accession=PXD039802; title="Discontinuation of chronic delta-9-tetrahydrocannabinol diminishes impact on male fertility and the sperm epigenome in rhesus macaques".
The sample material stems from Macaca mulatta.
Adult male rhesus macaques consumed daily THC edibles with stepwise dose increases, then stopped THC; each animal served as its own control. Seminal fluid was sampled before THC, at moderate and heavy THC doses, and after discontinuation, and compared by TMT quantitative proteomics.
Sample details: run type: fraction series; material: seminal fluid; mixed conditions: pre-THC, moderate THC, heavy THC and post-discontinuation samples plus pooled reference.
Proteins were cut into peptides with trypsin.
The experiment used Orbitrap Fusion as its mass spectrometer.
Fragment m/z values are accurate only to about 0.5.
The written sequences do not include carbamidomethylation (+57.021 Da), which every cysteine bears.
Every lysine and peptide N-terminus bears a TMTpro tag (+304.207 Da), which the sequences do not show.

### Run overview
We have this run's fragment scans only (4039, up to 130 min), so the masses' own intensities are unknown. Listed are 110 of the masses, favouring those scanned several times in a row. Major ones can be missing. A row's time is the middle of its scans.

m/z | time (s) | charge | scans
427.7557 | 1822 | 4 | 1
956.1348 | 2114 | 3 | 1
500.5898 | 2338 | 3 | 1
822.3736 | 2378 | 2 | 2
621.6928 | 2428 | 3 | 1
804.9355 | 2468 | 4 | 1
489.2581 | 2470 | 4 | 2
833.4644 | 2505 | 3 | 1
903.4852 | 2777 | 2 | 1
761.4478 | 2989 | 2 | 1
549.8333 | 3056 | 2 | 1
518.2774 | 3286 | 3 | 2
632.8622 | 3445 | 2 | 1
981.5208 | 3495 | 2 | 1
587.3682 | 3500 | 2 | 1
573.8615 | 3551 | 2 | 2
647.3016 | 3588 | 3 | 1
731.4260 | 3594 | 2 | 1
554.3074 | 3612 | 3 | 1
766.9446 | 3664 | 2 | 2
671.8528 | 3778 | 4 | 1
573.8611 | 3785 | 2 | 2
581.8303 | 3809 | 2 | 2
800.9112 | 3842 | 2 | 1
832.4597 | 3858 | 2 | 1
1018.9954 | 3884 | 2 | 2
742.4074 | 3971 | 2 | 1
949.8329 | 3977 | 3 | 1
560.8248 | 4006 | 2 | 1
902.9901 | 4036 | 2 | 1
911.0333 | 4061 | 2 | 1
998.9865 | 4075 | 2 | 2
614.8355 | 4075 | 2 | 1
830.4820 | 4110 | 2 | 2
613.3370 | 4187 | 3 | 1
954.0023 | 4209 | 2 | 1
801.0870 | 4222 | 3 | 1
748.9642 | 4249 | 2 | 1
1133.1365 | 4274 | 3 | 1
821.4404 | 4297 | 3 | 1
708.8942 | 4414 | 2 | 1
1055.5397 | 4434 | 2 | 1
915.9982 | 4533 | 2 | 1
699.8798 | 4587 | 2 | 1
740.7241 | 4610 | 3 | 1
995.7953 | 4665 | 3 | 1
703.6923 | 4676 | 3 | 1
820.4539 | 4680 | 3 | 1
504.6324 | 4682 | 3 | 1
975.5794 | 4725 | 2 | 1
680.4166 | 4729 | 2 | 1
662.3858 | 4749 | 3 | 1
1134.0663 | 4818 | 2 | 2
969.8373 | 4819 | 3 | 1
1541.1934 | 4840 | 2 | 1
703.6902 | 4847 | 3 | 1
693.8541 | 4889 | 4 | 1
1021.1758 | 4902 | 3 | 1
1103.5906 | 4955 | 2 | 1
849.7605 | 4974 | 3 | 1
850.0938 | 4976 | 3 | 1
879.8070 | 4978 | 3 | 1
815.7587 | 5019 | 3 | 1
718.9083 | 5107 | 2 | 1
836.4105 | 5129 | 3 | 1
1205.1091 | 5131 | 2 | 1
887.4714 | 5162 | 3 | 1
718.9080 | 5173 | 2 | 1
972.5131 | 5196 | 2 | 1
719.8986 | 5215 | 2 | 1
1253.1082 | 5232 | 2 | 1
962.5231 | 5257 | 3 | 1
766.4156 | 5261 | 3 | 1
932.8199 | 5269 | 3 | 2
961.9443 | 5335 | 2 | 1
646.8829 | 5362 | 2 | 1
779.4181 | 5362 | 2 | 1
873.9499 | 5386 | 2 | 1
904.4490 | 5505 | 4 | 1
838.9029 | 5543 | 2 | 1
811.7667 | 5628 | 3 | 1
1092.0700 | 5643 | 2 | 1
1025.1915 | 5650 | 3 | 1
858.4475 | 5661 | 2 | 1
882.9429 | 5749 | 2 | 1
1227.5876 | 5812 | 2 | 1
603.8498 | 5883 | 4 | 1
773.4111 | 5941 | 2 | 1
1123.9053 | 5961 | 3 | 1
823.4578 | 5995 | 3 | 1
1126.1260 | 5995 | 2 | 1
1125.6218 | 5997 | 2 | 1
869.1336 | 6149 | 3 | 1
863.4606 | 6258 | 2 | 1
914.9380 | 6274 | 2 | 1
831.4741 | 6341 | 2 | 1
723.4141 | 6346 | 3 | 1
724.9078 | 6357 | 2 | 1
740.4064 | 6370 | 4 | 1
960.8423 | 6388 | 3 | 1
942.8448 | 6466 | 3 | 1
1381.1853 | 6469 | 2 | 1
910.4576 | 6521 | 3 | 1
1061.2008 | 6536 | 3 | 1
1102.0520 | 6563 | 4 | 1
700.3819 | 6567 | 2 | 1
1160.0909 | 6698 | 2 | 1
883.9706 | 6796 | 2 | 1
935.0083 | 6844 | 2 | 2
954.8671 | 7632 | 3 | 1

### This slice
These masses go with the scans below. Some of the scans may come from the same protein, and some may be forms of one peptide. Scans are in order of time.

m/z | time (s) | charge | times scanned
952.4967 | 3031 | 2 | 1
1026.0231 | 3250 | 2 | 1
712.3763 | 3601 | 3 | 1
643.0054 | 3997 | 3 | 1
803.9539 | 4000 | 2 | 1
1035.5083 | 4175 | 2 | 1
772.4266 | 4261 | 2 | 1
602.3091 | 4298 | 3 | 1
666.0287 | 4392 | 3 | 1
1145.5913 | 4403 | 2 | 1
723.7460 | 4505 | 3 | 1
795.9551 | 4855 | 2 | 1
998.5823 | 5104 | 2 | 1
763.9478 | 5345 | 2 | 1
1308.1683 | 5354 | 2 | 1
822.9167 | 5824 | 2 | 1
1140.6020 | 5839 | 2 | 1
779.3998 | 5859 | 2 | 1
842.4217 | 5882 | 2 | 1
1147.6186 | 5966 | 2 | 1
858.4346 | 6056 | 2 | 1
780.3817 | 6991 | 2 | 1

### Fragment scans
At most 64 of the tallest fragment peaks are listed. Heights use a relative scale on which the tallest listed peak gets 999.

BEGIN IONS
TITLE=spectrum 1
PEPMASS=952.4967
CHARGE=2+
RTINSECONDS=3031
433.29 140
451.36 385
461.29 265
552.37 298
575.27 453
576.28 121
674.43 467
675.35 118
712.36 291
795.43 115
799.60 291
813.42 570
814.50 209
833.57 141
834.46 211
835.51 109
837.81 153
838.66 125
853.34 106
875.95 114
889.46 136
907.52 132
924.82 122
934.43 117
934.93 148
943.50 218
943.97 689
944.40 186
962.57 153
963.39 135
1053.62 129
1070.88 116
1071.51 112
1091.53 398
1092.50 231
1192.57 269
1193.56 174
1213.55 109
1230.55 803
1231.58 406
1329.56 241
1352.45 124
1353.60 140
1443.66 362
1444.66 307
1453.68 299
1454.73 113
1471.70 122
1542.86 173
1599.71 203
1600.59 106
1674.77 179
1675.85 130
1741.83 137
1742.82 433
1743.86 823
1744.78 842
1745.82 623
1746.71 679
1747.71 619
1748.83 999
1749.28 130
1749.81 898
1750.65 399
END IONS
Possible peptides:
  GVNVCQETCTK | 0.99
Source protein: Plasma kallikrein (KLKB1, A0A1D5Q7U7)
Marked peaks:
451.36 y1
552.37 y2
712.36 y3
813.42 y4
1230.55 y7
1329.56 y8
1443.66 y9
1542.86 y10
461.29 b2
575.27 b3
674.43 b4
834.46 b5
962.57 b6
1091.53 b7
1192.57 b8
1453.68 b10
795.43 y4-H2O
1213.55 y7-NH3
433.29 a2 or y1-H2O
943.50 prec-H2O++
576.28 b3 iso1
675.35 b4 iso1
814.50 y4 iso1
835.51 b5 iso1
1092.50 b7 iso1
1193.56 b8 iso1
1231.58 y7 iso1
1444.66 y9 iso1
1454.73 b10 iso1

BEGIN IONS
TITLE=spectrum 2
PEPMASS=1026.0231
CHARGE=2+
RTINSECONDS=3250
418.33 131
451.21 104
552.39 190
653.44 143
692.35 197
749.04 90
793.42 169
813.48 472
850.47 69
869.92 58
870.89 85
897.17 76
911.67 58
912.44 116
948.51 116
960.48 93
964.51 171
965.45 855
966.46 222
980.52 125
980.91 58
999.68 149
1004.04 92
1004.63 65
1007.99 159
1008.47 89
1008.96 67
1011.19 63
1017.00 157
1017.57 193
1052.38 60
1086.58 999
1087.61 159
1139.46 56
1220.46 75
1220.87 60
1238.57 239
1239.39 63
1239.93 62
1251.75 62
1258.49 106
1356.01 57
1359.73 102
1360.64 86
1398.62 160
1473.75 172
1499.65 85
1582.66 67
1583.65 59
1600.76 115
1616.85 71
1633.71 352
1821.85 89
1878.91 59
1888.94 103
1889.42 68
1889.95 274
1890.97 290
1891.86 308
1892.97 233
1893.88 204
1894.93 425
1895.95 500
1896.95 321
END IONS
Possible peptides:
  LCNTGDSSVCTTK | 0.99
Source protein: Plasma kallikrein (KLKB1, A0A1D5Q7U7)
Marked peaks:
451.21 y1
552.39 y2
653.44 y3
813.48 y4
912.44 y5
999.68 y6
1086.58 y7
1258.49 y9
1359.73 y10
1473.75 y11
1633.71 y12
418.33 b1
692.35 b3
793.42 b4
850.47 b5
965.45 b6
1052.38 b7
1139.46 b8
1238.57 b9
1398.62 b10
1499.65 b11
1600.76 b12
1616.85 y12-NH3
948.51 b6-NH3
1220.46 b9-H2O
1582.66 b12-H2O
1017.00 prec-H2O++
966.46 b6 iso1
1087.61 y7 iso1
1239.39 b9 iso1
1360.64 y10 iso1

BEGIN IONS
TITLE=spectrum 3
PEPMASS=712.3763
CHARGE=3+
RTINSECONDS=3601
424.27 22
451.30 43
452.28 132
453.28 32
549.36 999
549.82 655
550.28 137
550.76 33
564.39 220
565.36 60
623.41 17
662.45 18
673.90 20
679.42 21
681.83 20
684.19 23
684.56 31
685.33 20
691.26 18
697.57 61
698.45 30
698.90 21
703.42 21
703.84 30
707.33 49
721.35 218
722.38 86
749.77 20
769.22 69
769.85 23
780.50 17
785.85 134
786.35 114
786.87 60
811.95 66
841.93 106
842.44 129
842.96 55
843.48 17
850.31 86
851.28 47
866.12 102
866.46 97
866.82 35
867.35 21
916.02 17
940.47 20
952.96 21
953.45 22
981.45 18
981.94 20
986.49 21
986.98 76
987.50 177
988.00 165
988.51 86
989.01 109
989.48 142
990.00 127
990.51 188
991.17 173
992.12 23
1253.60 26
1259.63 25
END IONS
Possible peptides:
  FPGDSTRECTDLK selected as M+1 | 0.99
Source protein: Beta-microseminoprotein (MSMB, P25142)
Marked peaks:
451.30 y1
564.39 y2
679.42 y3
780.50 y4
940.47 y5
707.33 y9++
841.93 y12++
452.28 b1
549.36 b2
721.35 b4
785.85 b11++
703.42 b4-H2O
424.27 a1
453.28 b1 iso1
565.36 y2 iso1
722.38 b4 iso1

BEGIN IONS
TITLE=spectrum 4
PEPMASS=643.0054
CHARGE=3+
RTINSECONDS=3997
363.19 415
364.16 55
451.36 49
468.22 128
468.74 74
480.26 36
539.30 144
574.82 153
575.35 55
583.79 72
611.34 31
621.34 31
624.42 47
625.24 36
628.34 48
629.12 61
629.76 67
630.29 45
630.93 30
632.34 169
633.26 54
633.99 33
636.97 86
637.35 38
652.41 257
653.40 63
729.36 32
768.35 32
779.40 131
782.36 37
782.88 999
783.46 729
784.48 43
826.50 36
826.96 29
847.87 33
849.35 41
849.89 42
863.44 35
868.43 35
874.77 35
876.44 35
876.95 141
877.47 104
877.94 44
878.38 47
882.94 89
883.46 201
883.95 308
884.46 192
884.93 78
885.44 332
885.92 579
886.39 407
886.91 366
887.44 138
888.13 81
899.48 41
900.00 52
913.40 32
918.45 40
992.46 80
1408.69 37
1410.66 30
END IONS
Possible peptides:
  SFIPNERFPGDSTR | 0.99
Source protein: Beta-microseminoprotein (MSMB, P25142)
Marked peaks:
363.19 y3
632.34 y6
779.40 y7
468.22 y8++
768.35 y13++
539.30 b2
652.41 b3
863.44 b5
992.46 b6
574.82 b7++
782.88 b11++
826.50 b12++
876.95 b13++
918.45 y8-NH3
624.42 a3
636.97 prec-H2O+++
633.26 y6 iso1
653.40 b3 iso1

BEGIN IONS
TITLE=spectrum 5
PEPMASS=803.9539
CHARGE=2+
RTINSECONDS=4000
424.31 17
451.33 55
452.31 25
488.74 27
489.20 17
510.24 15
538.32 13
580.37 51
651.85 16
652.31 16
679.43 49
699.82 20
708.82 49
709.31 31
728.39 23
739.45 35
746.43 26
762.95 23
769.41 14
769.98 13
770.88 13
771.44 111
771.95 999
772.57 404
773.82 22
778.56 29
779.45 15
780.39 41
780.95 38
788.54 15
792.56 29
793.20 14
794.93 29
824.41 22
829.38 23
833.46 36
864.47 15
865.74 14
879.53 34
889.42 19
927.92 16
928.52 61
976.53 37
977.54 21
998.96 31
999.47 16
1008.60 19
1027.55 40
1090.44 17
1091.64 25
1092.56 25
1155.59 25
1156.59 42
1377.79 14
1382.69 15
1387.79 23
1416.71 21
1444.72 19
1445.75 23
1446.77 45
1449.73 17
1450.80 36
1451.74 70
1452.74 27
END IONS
Possible peptides:
  FM[+15.9949]ETVVEK | 0.90
Source protein: Clusterin (CLU, A0A5F7ZJ02)
Marked peaks:
451.33 y1
580.37 y2
679.43 y3
778.56 y4
879.53 y5
1155.59 y7
452.31 b1
728.39 b3
829.38 b4
928.52 b5
1027.55 b6
1156.59 b7
794.93 prec-H2O++
779.45 y4 iso1

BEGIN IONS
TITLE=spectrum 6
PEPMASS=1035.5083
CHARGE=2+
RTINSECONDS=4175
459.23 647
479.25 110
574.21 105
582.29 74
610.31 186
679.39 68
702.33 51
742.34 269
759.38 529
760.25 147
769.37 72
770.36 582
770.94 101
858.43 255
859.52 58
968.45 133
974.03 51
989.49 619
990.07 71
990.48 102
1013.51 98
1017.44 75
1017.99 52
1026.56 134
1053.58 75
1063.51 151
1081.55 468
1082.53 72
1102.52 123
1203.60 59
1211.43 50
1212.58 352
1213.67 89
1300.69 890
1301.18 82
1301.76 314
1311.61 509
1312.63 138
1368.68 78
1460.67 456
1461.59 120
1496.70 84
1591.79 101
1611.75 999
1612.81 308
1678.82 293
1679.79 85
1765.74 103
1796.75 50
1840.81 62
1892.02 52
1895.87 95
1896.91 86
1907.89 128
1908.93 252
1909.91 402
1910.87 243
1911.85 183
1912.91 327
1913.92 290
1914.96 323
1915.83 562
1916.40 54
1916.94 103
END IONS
Possible peptides: unidentified

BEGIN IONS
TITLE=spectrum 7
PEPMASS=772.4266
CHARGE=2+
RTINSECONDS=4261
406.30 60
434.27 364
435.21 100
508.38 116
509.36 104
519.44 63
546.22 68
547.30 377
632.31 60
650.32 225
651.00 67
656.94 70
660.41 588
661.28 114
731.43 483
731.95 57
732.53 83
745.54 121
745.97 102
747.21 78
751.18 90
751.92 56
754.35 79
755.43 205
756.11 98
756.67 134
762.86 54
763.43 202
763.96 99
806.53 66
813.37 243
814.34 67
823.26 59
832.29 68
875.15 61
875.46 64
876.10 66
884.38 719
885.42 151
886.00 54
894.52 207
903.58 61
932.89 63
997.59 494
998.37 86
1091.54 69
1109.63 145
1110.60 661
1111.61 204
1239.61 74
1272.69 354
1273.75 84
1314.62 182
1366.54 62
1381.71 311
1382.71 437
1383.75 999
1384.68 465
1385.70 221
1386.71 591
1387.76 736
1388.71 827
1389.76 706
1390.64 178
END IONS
Possible peptides:
  ELIAYSQYPR | 0.99
Source protein: Iduronate 2-sulfatase (IDS, H9FTX2)
Marked peaks:
435.21 y3
650.32 y5
813.37 y6
884.38 y7
997.59 y8
1110.60 y9
434.27 b1
547.30 b2
660.41 b3
731.43 b4
894.52 b5
1109.63 b7
1272.69 b8
546.22 y4-NH3
632.31 y5-H2O
1091.54 b7-H2O
406.30 a1
519.44 a2
763.43 prec-H2O++
661.28 b3 iso1
814.34 y6 iso1
885.42 y7 iso1
1111.61 y9 iso1
1273.75 b8 iso1

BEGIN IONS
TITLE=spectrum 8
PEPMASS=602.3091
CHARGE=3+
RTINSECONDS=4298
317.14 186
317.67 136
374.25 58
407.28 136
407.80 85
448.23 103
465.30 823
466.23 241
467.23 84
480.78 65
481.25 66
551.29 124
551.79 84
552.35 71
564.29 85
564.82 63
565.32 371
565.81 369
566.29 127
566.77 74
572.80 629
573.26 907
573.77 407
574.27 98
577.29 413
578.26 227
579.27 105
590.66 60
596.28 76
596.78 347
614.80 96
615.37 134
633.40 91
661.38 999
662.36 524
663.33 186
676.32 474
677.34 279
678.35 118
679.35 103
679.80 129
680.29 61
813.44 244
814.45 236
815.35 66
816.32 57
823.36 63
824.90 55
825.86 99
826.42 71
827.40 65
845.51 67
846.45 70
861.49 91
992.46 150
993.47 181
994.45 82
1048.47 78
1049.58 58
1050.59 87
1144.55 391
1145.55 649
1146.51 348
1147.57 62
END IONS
Possible peptides:
  CPVPSFHVELCR | 0.99
Source protein: Iduronate 2-sulfatase (IDS, H9FTX2)
Marked peaks:
448.23 y3
577.29 y4
676.32 y5
813.44 y6
407.28 y6++
480.78 y7++
1144.55 y9
573.26 y9++
465.30 b1
661.38 b3
845.51 b5
992.46 b6
565.32 b7++
614.80 b8++
679.80 b9++
317.14 y2-H2O
633.40 a3
596.28 prec-H2O+++
466.23 b1 iso1
662.36 b3 iso1

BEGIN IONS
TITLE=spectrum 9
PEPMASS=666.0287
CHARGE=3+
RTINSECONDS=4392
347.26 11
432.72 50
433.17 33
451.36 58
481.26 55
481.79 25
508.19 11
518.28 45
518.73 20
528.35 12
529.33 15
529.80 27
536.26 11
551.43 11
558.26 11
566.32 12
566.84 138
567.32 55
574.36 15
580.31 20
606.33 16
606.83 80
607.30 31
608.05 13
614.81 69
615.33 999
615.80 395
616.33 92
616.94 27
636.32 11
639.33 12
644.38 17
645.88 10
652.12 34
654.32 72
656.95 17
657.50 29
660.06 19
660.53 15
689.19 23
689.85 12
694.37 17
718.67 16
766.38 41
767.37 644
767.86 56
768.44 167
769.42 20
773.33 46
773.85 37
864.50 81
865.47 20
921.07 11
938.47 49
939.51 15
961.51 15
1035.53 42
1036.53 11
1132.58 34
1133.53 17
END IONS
Possible peptides:
  SFDIPPPPM[+15.9949]NEK | 0.99
Source protein: Phosphoglycerate mutase (PGAM2, G7MLE5)
Marked peaks:
451.36 y1
580.31 y2
938.47 y5
1035.53 y6
518.28 y6++
1132.58 y7
566.84 y7++
615.33 y8++
654.32 b3
767.37 b4
864.50 b5
481.26 b6++
529.80 b7++
773.33 b11++
865.47 b5 iso1
939.51 y5 iso1
1036.53 y6 iso1
1133.53 y7 iso1

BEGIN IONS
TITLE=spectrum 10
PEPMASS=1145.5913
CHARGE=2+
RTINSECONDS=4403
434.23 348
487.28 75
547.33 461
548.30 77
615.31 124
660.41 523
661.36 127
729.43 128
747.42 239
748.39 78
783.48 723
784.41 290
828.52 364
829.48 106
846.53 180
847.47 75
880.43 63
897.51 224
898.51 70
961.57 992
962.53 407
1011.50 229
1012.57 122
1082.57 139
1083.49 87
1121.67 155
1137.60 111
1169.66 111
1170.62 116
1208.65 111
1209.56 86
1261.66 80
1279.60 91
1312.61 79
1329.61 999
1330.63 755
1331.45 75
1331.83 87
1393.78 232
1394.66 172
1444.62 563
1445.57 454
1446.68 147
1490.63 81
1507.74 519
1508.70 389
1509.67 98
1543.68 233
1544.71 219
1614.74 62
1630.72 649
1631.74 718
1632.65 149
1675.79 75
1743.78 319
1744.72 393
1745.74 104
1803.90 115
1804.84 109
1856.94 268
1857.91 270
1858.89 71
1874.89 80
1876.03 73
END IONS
Possible peptides:
  EILSVDCSANNPAQAQLR | 0.99
Source protein: Clusterin (CLU, A0A5F7ZJ02)
Marked peaks:
487.28 y4
615.31 y5
783.48 y7
897.51 y8
1011.50 y9
1082.57 y10
1169.66 y11
1329.61 y12
1444.62 y13
1543.68 y14
1630.72 y15
1743.78 y16
1856.94 y17
434.23 b1
547.33 b2
660.41 b3
747.42 b4
846.53 b5
961.57 b6
1121.67 b7
1208.65 b8
1279.60 b9
1393.78 b10
1507.74 b11
1675.79 b13
1803.90 b14
1874.89 b15
880.43 y8-NH3
1312.61 y12-NH3
729.43 b4-H2O
828.52 b5-H2O
1261.66 b9-H2O
1490.63 b11-NH3
548.30 b2 iso1
661.36 b3 iso1
748.39 b4 iso1
784.41 y7 iso1
829.48 b5-H2O iso1
847.47 b5 iso1
898.51 y8 iso1
962.53 b6 iso1
1012.57 y9 iso1
1083.49 y10 iso1
1209.56 b8 iso1
1330.63 y12 iso1
1394.66 b10 iso1
1445.57 y13 iso1
1508.70 b11 iso1
1544.71 y14 iso1
1631.74 y15 iso1
1744.72 y16 iso1
1804.84 b14 iso1
1876.03 b15 iso1

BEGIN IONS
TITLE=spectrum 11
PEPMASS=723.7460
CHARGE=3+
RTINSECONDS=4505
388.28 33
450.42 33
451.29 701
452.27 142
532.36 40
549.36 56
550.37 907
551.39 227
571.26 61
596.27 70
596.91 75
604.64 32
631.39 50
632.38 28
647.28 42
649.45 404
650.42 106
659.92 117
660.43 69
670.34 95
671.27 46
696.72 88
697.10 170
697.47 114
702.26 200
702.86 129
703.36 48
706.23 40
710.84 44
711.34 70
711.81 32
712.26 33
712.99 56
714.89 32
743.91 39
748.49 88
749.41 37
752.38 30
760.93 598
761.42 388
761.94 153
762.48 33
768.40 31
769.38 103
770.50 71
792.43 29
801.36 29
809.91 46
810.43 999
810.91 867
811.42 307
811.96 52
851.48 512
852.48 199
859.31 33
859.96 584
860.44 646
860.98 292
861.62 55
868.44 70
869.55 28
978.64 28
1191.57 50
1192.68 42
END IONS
Possible peptides:
  TSDSGVPSGVTEVVVK | 0.90
Source protein: Clusterin (CLU, A0A5F7ZJ02)
Marked peaks:
451.29 y1
550.37 y2
649.45 y3
748.49 y4
978.64 y6
659.92 y10++
752.38 b5
851.48 b6
1191.57 b10
596.27 b10++
711.34 b12++
760.93 b13++
810.43 b14++
860.44 b15++
532.36 y2-H2O
631.39 y3-H2O
702.26 b12-H2O++
452.27 y1 iso1
551.39 y2 iso1
650.42 y3 iso1
749.41 y4 iso1
852.48 b6 iso1
1192.68 b10 iso1

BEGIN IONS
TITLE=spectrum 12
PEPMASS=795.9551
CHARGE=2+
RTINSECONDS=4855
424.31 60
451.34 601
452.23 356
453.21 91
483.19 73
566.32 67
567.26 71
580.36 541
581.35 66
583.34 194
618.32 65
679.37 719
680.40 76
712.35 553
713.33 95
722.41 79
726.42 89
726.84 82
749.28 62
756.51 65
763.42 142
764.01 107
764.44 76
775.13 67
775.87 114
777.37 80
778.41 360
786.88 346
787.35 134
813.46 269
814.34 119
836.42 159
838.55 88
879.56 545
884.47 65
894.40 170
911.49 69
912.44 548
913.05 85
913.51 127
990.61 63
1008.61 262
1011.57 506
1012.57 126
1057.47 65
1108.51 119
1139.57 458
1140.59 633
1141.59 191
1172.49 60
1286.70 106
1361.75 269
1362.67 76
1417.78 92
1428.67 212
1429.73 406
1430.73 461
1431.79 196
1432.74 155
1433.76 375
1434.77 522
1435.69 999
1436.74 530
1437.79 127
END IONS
Relative to scan 5, this peptide measures about 16.00 Da lighter. Shared peaks include that scan's y1, y2, y3, y4 and y5. Shifted by that mass: that scan's b3 to 712.35, b4 to 813.46, b5 to 912.44, b6 to 1011.57, b7 to 1140.59.
Possible peptides:
  FMETVVEK | 0.99
Source protein: Clusterin (CLU, A0A5F7ZJ02)
Marked peaks:
451.34 y1
580.36 y2
679.37 y3
778.41 y4
879.56 y5
1008.61 y6
1139.57 y7
583.34 b2
712.35 b3
813.46 b4
912.44 b5
1011.57 b6
1140.59 b7
990.61 y6-H2O
566.32 b2-NH3
894.40 b5-H2O
424.31 a1
884.47 a5
786.88 prec-H2O++
581.35 y2 iso1
680.40 y3 iso1
713.33 b3 iso1
814.34 b4 iso1
1012.57 b6 iso1
1141.59 b7 iso1

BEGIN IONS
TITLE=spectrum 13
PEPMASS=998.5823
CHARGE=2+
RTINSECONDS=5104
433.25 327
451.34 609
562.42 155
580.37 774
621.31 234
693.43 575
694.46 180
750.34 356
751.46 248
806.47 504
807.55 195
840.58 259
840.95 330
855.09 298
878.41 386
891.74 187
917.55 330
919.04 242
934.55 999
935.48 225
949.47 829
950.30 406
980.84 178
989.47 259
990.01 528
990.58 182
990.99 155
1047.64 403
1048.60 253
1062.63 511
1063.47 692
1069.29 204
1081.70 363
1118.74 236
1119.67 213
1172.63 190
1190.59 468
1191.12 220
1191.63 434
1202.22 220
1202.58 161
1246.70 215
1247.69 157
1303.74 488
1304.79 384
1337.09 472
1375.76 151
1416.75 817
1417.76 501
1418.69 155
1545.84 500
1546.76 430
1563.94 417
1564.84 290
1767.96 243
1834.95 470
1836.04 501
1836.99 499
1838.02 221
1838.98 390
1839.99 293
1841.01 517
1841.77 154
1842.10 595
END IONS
Possible peptides:
  QSTEQAIQLLEK | 0.99
Source protein: Iduronate 2-sulfatase (IDS, H9FTX2)
Marked peaks:
451.34 y1
580.37 y2
693.43 y3
806.47 y4
934.55 y5
1047.64 y6
1118.74 y7
1246.70 y8
1375.76 y9
1563.94 y11
433.25 b1
621.31 b3
750.34 b4
878.41 b5
949.47 b6
1062.63 b7
1190.59 b8
1303.74 b9
1416.75 b10
1545.84 b11
562.42 y2-H2O
917.55 y5-NH3
1172.63 b8-H2O
989.47 prec-H2O++
694.46 y3 iso1
807.55 y4 iso1
935.48 y5 iso1
950.30 b6 iso1
1048.60 y6 iso1
1247.69 y8 iso1
1304.79 b9 iso1
1417.76 b10 iso1
1546.76 b11 iso1
1564.84 y11 iso1

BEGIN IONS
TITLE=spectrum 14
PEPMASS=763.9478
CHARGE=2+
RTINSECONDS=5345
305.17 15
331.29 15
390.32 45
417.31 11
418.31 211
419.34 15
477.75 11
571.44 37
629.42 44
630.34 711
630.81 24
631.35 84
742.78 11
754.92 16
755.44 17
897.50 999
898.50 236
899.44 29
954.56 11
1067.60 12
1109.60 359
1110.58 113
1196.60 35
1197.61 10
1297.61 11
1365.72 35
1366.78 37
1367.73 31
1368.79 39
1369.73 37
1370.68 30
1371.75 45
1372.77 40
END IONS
Possible peptides:
  LPDPNLLEVGR | 0.99
Source protein: Semaphorin-5A (SEMA5A, F6TR62)
Marked peaks:
331.29 y3
897.50 y8
1109.60 y10
418.31 b1
630.34 b3
954.56 b6
1067.60 b7
1196.60 b8
390.32 a1
419.34 b1 iso1
898.50 y8 iso1
1110.58 y10 iso1
1197.61 b8 iso1

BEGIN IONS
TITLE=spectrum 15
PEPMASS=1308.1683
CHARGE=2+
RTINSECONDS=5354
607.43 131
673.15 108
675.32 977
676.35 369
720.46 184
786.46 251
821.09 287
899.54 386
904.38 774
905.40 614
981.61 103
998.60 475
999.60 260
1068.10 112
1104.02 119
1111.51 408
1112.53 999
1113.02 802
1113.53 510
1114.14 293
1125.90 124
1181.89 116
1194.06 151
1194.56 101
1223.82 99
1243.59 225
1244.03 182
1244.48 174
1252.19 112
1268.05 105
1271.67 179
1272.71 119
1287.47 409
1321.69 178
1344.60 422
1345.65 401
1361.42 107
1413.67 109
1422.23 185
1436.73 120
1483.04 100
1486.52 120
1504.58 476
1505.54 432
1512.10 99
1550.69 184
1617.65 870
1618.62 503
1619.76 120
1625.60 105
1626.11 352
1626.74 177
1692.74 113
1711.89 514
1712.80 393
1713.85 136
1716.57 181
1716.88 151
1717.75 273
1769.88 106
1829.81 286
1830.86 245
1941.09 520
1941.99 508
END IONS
Possible peptides:
  SPPTVLVICGPGNN[+0.9840]GGDGLVCAR | 0.90
Source protein: NAD(P)H-hydrate epimerase (NAXE, A0A1D5Q3K1)
Marked peaks:
675.32 y6
904.38 y9
1287.47 y13
1344.60 y14
1504.58 y15
1617.65 y16
1716.88 y17
1829.81 y18
1112.53 y22++
786.46 b5
899.54 b6
998.60 b7
1271.67 b9
1711.89 b14
1486.52 y15-H2O
676.35 y6 iso1
999.60 b7 iso1
1272.71 b9 iso1
1345.65 y14 iso1
1505.54 y15 iso1
1618.62 y16 iso1
1712.80 b14 iso1
1830.86 y18 iso1

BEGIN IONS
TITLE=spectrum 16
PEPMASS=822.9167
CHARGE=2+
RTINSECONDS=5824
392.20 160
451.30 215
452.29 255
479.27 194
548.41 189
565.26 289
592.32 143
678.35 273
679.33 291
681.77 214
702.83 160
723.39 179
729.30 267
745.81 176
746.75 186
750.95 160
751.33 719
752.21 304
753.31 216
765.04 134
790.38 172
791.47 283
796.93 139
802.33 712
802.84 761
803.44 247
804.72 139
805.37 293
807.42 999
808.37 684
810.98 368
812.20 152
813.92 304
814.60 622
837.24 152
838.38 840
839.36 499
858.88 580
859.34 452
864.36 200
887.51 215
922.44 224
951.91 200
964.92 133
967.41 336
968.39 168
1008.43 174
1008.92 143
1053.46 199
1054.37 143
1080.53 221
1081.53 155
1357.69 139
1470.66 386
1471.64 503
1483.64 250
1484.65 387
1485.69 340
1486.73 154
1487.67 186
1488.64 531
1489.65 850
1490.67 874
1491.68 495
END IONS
Possible peptides:
  SSIMDELFQDR | 0.99
Source protein: Clusterin (CLU, A0A5F7ZJ02)
Marked peaks:
565.26 y4
678.35 y5
807.42 y6
922.44 y7
1053.46 y8
392.20 b1
479.27 b2
592.32 b3
723.39 b4
838.38 b5
967.41 b6
1080.53 b7
1470.66 b10
790.38 y6-NH3
451.30 a2
813.92 prec-H2O++
839.36 b5 iso1
968.39 b6 iso1
1054.37 y8 iso1
1081.53 b7 iso1

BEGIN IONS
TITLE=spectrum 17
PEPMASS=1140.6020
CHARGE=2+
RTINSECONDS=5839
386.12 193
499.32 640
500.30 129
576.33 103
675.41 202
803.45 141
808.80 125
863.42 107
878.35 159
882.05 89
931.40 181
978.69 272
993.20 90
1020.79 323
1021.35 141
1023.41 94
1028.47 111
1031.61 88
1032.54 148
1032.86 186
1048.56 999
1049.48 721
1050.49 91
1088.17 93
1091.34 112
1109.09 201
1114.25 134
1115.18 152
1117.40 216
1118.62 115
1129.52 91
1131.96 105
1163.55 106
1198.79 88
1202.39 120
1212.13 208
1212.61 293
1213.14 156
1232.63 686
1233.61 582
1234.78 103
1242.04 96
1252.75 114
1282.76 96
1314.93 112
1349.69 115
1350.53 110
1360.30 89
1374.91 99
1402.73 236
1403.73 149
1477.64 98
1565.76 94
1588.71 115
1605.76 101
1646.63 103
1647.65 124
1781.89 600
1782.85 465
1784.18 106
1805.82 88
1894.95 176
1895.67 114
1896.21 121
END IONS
Possible peptides:
  GLTVQQWDGLYTDLPNR | 0.99
Source protein: Phosphoacetylglucosamine mutase (EGK_15116, G7MPT5)
Marked peaks:
386.12 y3
499.32 y4
878.35 y7
1048.56 y9
1163.55 y10
1349.69 y11
1477.64 y12
1605.76 y13
1805.82 y15
576.33 b3
675.41 b4
803.45 b5
931.40 b6
1232.63 b8
1402.73 b10
1565.76 b11
1781.89 b13
1894.95 b14
1588.71 y13-NH3
500.30 y4 iso1
1049.48 y9 iso1
1233.61 b8 iso1
1350.53 y11 iso1
1403.73 b10 iso1
1782.85 b13 iso1

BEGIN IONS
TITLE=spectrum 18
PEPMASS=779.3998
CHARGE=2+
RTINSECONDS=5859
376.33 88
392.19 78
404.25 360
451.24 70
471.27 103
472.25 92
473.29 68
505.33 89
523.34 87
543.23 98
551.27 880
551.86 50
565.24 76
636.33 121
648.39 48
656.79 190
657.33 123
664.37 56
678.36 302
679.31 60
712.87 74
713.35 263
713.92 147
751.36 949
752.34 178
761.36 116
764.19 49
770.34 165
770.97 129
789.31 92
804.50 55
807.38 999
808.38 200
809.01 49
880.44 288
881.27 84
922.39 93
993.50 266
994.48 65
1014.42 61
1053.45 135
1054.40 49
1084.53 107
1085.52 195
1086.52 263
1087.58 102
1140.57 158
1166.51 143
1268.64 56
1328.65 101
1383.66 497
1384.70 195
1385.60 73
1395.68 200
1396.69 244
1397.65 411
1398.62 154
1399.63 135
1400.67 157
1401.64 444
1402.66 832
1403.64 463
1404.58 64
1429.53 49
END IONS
Relative to scan 16, the neutral mass is about 87.03 Da lighter. Shared peaks include scan 16's b1, y4, y5, y6, y7 and y8. Moved by the same mass: that scan's b3 to 505.33 (b2 here), b4 to 636.33 (b3 here), b5 to 751.36 (b4 here), b6 to 880.44 (b5 here), b7 to 993.50 (b6 here).
Possible peptides:
  SIMDELFQDR | 0.99
Source protein: Clusterin (CLU, A0A5F7ZJ02)
Marked peaks:
565.24 y4
678.36 y5
807.38 y6
404.25 y6++
922.39 y7
1053.45 y8
1166.51 y9
392.19 b1
505.33 b2
636.33 b3
751.36 b4
880.44 b5
993.50 b6
1140.57 b7
1268.64 b8
1383.66 b9
770.34 prec-H2O++
679.31 y5 iso1
752.34 b4 iso1
808.38 y6 iso1
881.27 b5 iso1
994.48 b6 iso1
1054.40 y8 iso1
1384.70 b9 iso1

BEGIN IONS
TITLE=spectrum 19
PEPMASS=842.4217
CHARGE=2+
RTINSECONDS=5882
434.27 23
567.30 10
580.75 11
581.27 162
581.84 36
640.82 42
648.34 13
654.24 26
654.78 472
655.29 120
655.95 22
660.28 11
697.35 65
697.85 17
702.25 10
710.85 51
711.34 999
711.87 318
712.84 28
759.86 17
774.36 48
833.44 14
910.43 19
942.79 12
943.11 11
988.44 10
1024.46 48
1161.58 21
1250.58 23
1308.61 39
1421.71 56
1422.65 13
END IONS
Possible peptides:
  EPQDSYHFLPF | 0.99
Source protein: Clusterin (CLU, A0A5F7ZJ02)
Marked peaks:
1250.58 y10
434.27 b1
774.36 b4
1024.46 b6
1161.58 b7
581.27 b7++
1308.61 b8
654.78 b8++
1421.71 b9
711.34 b9++
1422.65 b9 iso1

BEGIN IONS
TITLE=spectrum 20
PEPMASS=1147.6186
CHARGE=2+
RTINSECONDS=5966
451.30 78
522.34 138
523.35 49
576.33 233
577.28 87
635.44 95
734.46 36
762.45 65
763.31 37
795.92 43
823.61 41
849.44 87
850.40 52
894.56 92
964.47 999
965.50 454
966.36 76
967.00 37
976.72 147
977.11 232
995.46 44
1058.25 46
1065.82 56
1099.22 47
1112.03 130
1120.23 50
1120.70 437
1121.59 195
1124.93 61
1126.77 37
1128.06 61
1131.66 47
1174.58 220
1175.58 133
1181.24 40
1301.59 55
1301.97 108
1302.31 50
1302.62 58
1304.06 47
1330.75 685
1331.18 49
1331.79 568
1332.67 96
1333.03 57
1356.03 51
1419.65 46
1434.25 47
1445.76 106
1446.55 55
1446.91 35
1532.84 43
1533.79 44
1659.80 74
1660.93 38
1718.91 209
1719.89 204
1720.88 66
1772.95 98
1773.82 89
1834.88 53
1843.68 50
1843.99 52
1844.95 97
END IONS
Possible peptides:
  GVDWSDPLPECVIAK | 0.99
Source protein: Complement component 4 binding protein alpha (C4BPA, A0A1D5Q9A4)
Marked peaks:
451.30 y1
522.34 y2
635.44 y3
894.56 y5
1120.70 y7
1330.75 y9
1445.76 y10
1532.84 y11
1718.91 y12
967.00 y14++
576.33 b3
762.45 b4
849.44 b5
964.47 b6
1174.58 b8
1659.80 b12
1772.95 b13
1843.99 b14
523.35 y2 iso1
577.28 b3 iso1
763.31 b4 iso1
850.40 b5 iso1
965.50 b6 iso1
1121.59 y7 iso1
1175.58 b8 iso1
1533.79 y11 iso1
1660.93 b12 iso1
1719.89 y12 iso1
1773.82 b13 iso1

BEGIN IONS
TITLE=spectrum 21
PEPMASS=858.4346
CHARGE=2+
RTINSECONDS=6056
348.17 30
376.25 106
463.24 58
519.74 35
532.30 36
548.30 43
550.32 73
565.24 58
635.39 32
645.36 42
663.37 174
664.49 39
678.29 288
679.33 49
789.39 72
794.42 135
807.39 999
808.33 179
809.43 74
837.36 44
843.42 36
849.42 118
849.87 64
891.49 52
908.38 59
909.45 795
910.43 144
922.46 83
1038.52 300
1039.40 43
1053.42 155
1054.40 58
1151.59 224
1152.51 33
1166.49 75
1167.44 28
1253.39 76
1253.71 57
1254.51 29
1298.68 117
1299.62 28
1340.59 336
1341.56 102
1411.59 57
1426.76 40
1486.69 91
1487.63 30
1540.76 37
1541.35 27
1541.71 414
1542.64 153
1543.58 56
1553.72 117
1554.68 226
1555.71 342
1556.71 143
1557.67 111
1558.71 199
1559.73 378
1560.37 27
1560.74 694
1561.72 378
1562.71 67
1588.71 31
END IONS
Against scan 16, this peptide measures about 71.04 Da heavier. The peaks in common include scan 16's y4, y5, y6, y7 and y8. Moved by the same mass: scan 16's b1 to 463.24 (b2 here), b2 to 550.32 (b3 here), b3 to 663.37 (b4 here), b4 to 794.42 (b5 here), b5 to 909.45 (b6 here).
Possible peptides:
  ASSIMDELFQDR | 0.99
Source protein: Clusterin (CLU, A0A5F7ZJ02)
Marked peaks:
565.24 y4
678.29 y5
807.39 y6
922.46 y7
1053.42 y8
1166.49 y9
1253.71 y10
1340.59 y11
376.25 b1
463.24 b2
550.32 b3
663.37 b4
794.42 b5
909.45 b6
1038.52 b7
1151.59 b8
1298.68 b9
1426.76 b10
1541.71 b11
548.30 y4-NH3
789.39 y6-H2O
532.30 b3-H2O
645.36 b4-H2O
891.49 b6-H2O
348.17 a1
635.39 a4
849.42 prec-H2O++
664.49 b4 iso1
679.33 y5 iso1
808.33 y6 iso1
910.43 b6 iso1
1039.40 b7 iso1
1054.40 y8 iso1
1152.51 b8 iso1
1167.44 y9 iso1
1299.62 b9 iso1
1341.56 y11 iso1
1542.64 b11 iso1

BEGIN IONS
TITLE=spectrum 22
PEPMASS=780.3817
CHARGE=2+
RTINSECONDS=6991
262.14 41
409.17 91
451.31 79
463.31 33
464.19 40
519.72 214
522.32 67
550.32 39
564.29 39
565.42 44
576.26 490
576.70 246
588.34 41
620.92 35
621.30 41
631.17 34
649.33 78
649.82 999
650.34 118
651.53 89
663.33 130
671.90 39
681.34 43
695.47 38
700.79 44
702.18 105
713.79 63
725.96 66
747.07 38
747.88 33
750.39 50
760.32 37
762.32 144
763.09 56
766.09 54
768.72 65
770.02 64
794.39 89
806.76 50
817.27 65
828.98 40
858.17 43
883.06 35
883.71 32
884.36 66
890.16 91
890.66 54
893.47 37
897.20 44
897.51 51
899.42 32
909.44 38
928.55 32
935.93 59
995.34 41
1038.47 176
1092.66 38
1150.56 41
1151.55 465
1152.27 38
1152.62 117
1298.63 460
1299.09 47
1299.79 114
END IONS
Compared with scan 21, the neutral mass is about 156.11 Da lighter. Shared peaks include that scan's b2, b3, b4, b5, b6, b7, b8 and b9. Shifted by that mass: that scan's y4 to 409.17 (y3 here).
Possible peptides:
  ASSIMDELFQD | 0.99
Source protein: Clusterin (CLU, A0A5F7ZJ02)
Marked peaks:
262.14 y2
409.17 y3
463.31 b2
550.32 b3
663.33 b4
794.39 b5
909.44 b6
1038.47 b7
1151.55 b8
1298.63 b9

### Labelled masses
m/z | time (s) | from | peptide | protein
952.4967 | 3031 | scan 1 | GVNVCQETCTK | KLKB1
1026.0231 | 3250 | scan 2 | LCNTGDSSVCTTK | KLKB1
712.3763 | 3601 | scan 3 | FPGDSTRECTDLK selected as M+1 | MSMB
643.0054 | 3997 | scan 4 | SFIPNERFPGDSTR | MSMB
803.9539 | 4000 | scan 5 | FM[+15.9949]ETVVEK | CLU
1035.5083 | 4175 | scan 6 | unknown | -
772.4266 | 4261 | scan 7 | ELIAYSQYPR | IDS
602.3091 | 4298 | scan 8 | CPVPSFHVELCR | IDS
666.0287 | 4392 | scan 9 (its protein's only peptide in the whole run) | SFDIPPPPM[+15.9949]NEK | PGAM2 (rests on one peptide)
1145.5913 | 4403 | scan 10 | EILSVDCSANNPAQAQLR | CLU
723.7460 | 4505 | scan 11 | TSDSGVPSGVTEVVVK | CLU
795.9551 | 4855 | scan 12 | FMETVVEK | CLU
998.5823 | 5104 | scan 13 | QSTEQAIQLLEK | IDS
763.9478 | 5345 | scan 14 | LPDPNLLEVGR | SEMA5A
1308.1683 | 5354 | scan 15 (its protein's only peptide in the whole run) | SPPTVLVICGPGNN[+0.9840]GGDGLVCAR | NAXE (rests on one peptide)
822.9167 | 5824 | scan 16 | SSIMDELFQDR | CLU
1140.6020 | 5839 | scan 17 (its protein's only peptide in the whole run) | GLTVQQWDGLYTDLPNR | Phosphoacetylglucosamine mutase (G7MPT5) (rests on one peptide)
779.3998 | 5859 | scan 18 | SIMDELFQDR | CLU
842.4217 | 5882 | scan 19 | EPQDSYHFLPF | CLU
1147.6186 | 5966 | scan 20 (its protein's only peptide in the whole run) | GVDWSDPLPECVIAK | C4BPA (rests on one peptide)
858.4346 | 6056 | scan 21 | ASSIMDELFQDR | CLU
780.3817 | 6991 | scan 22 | ASSIMDELFQD | CLU

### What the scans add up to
- Scans 1 and 2: 2 peptides of Plasma kallikrein (KLKB1, A0A1D5Q7U7). These scans cover residues 314-324 and 374-386 of its 638 residues.
- Scans 3 and 4: 2 peptides of Beta-microseminoprotein (MSMB, P25142). These scans cover residues 23-42 of its 114 residues.
- Scans 5, 10, 11, 12, 16, 18, 19, 21 and 22: 8 peptides of Clusterin (CLU, A0A5F7ZJ02). These scans cover residues 223-234, 239-249, 347-364, 433-448 and 470-477 of its 489 residues.
- Scans 7, 8 and 13: 3 peptides of Iduronate 2-sulfatase (IDS, H9FTX2). These scans cover residues 200-211, 422-433 and 459-468 of its 550 residues.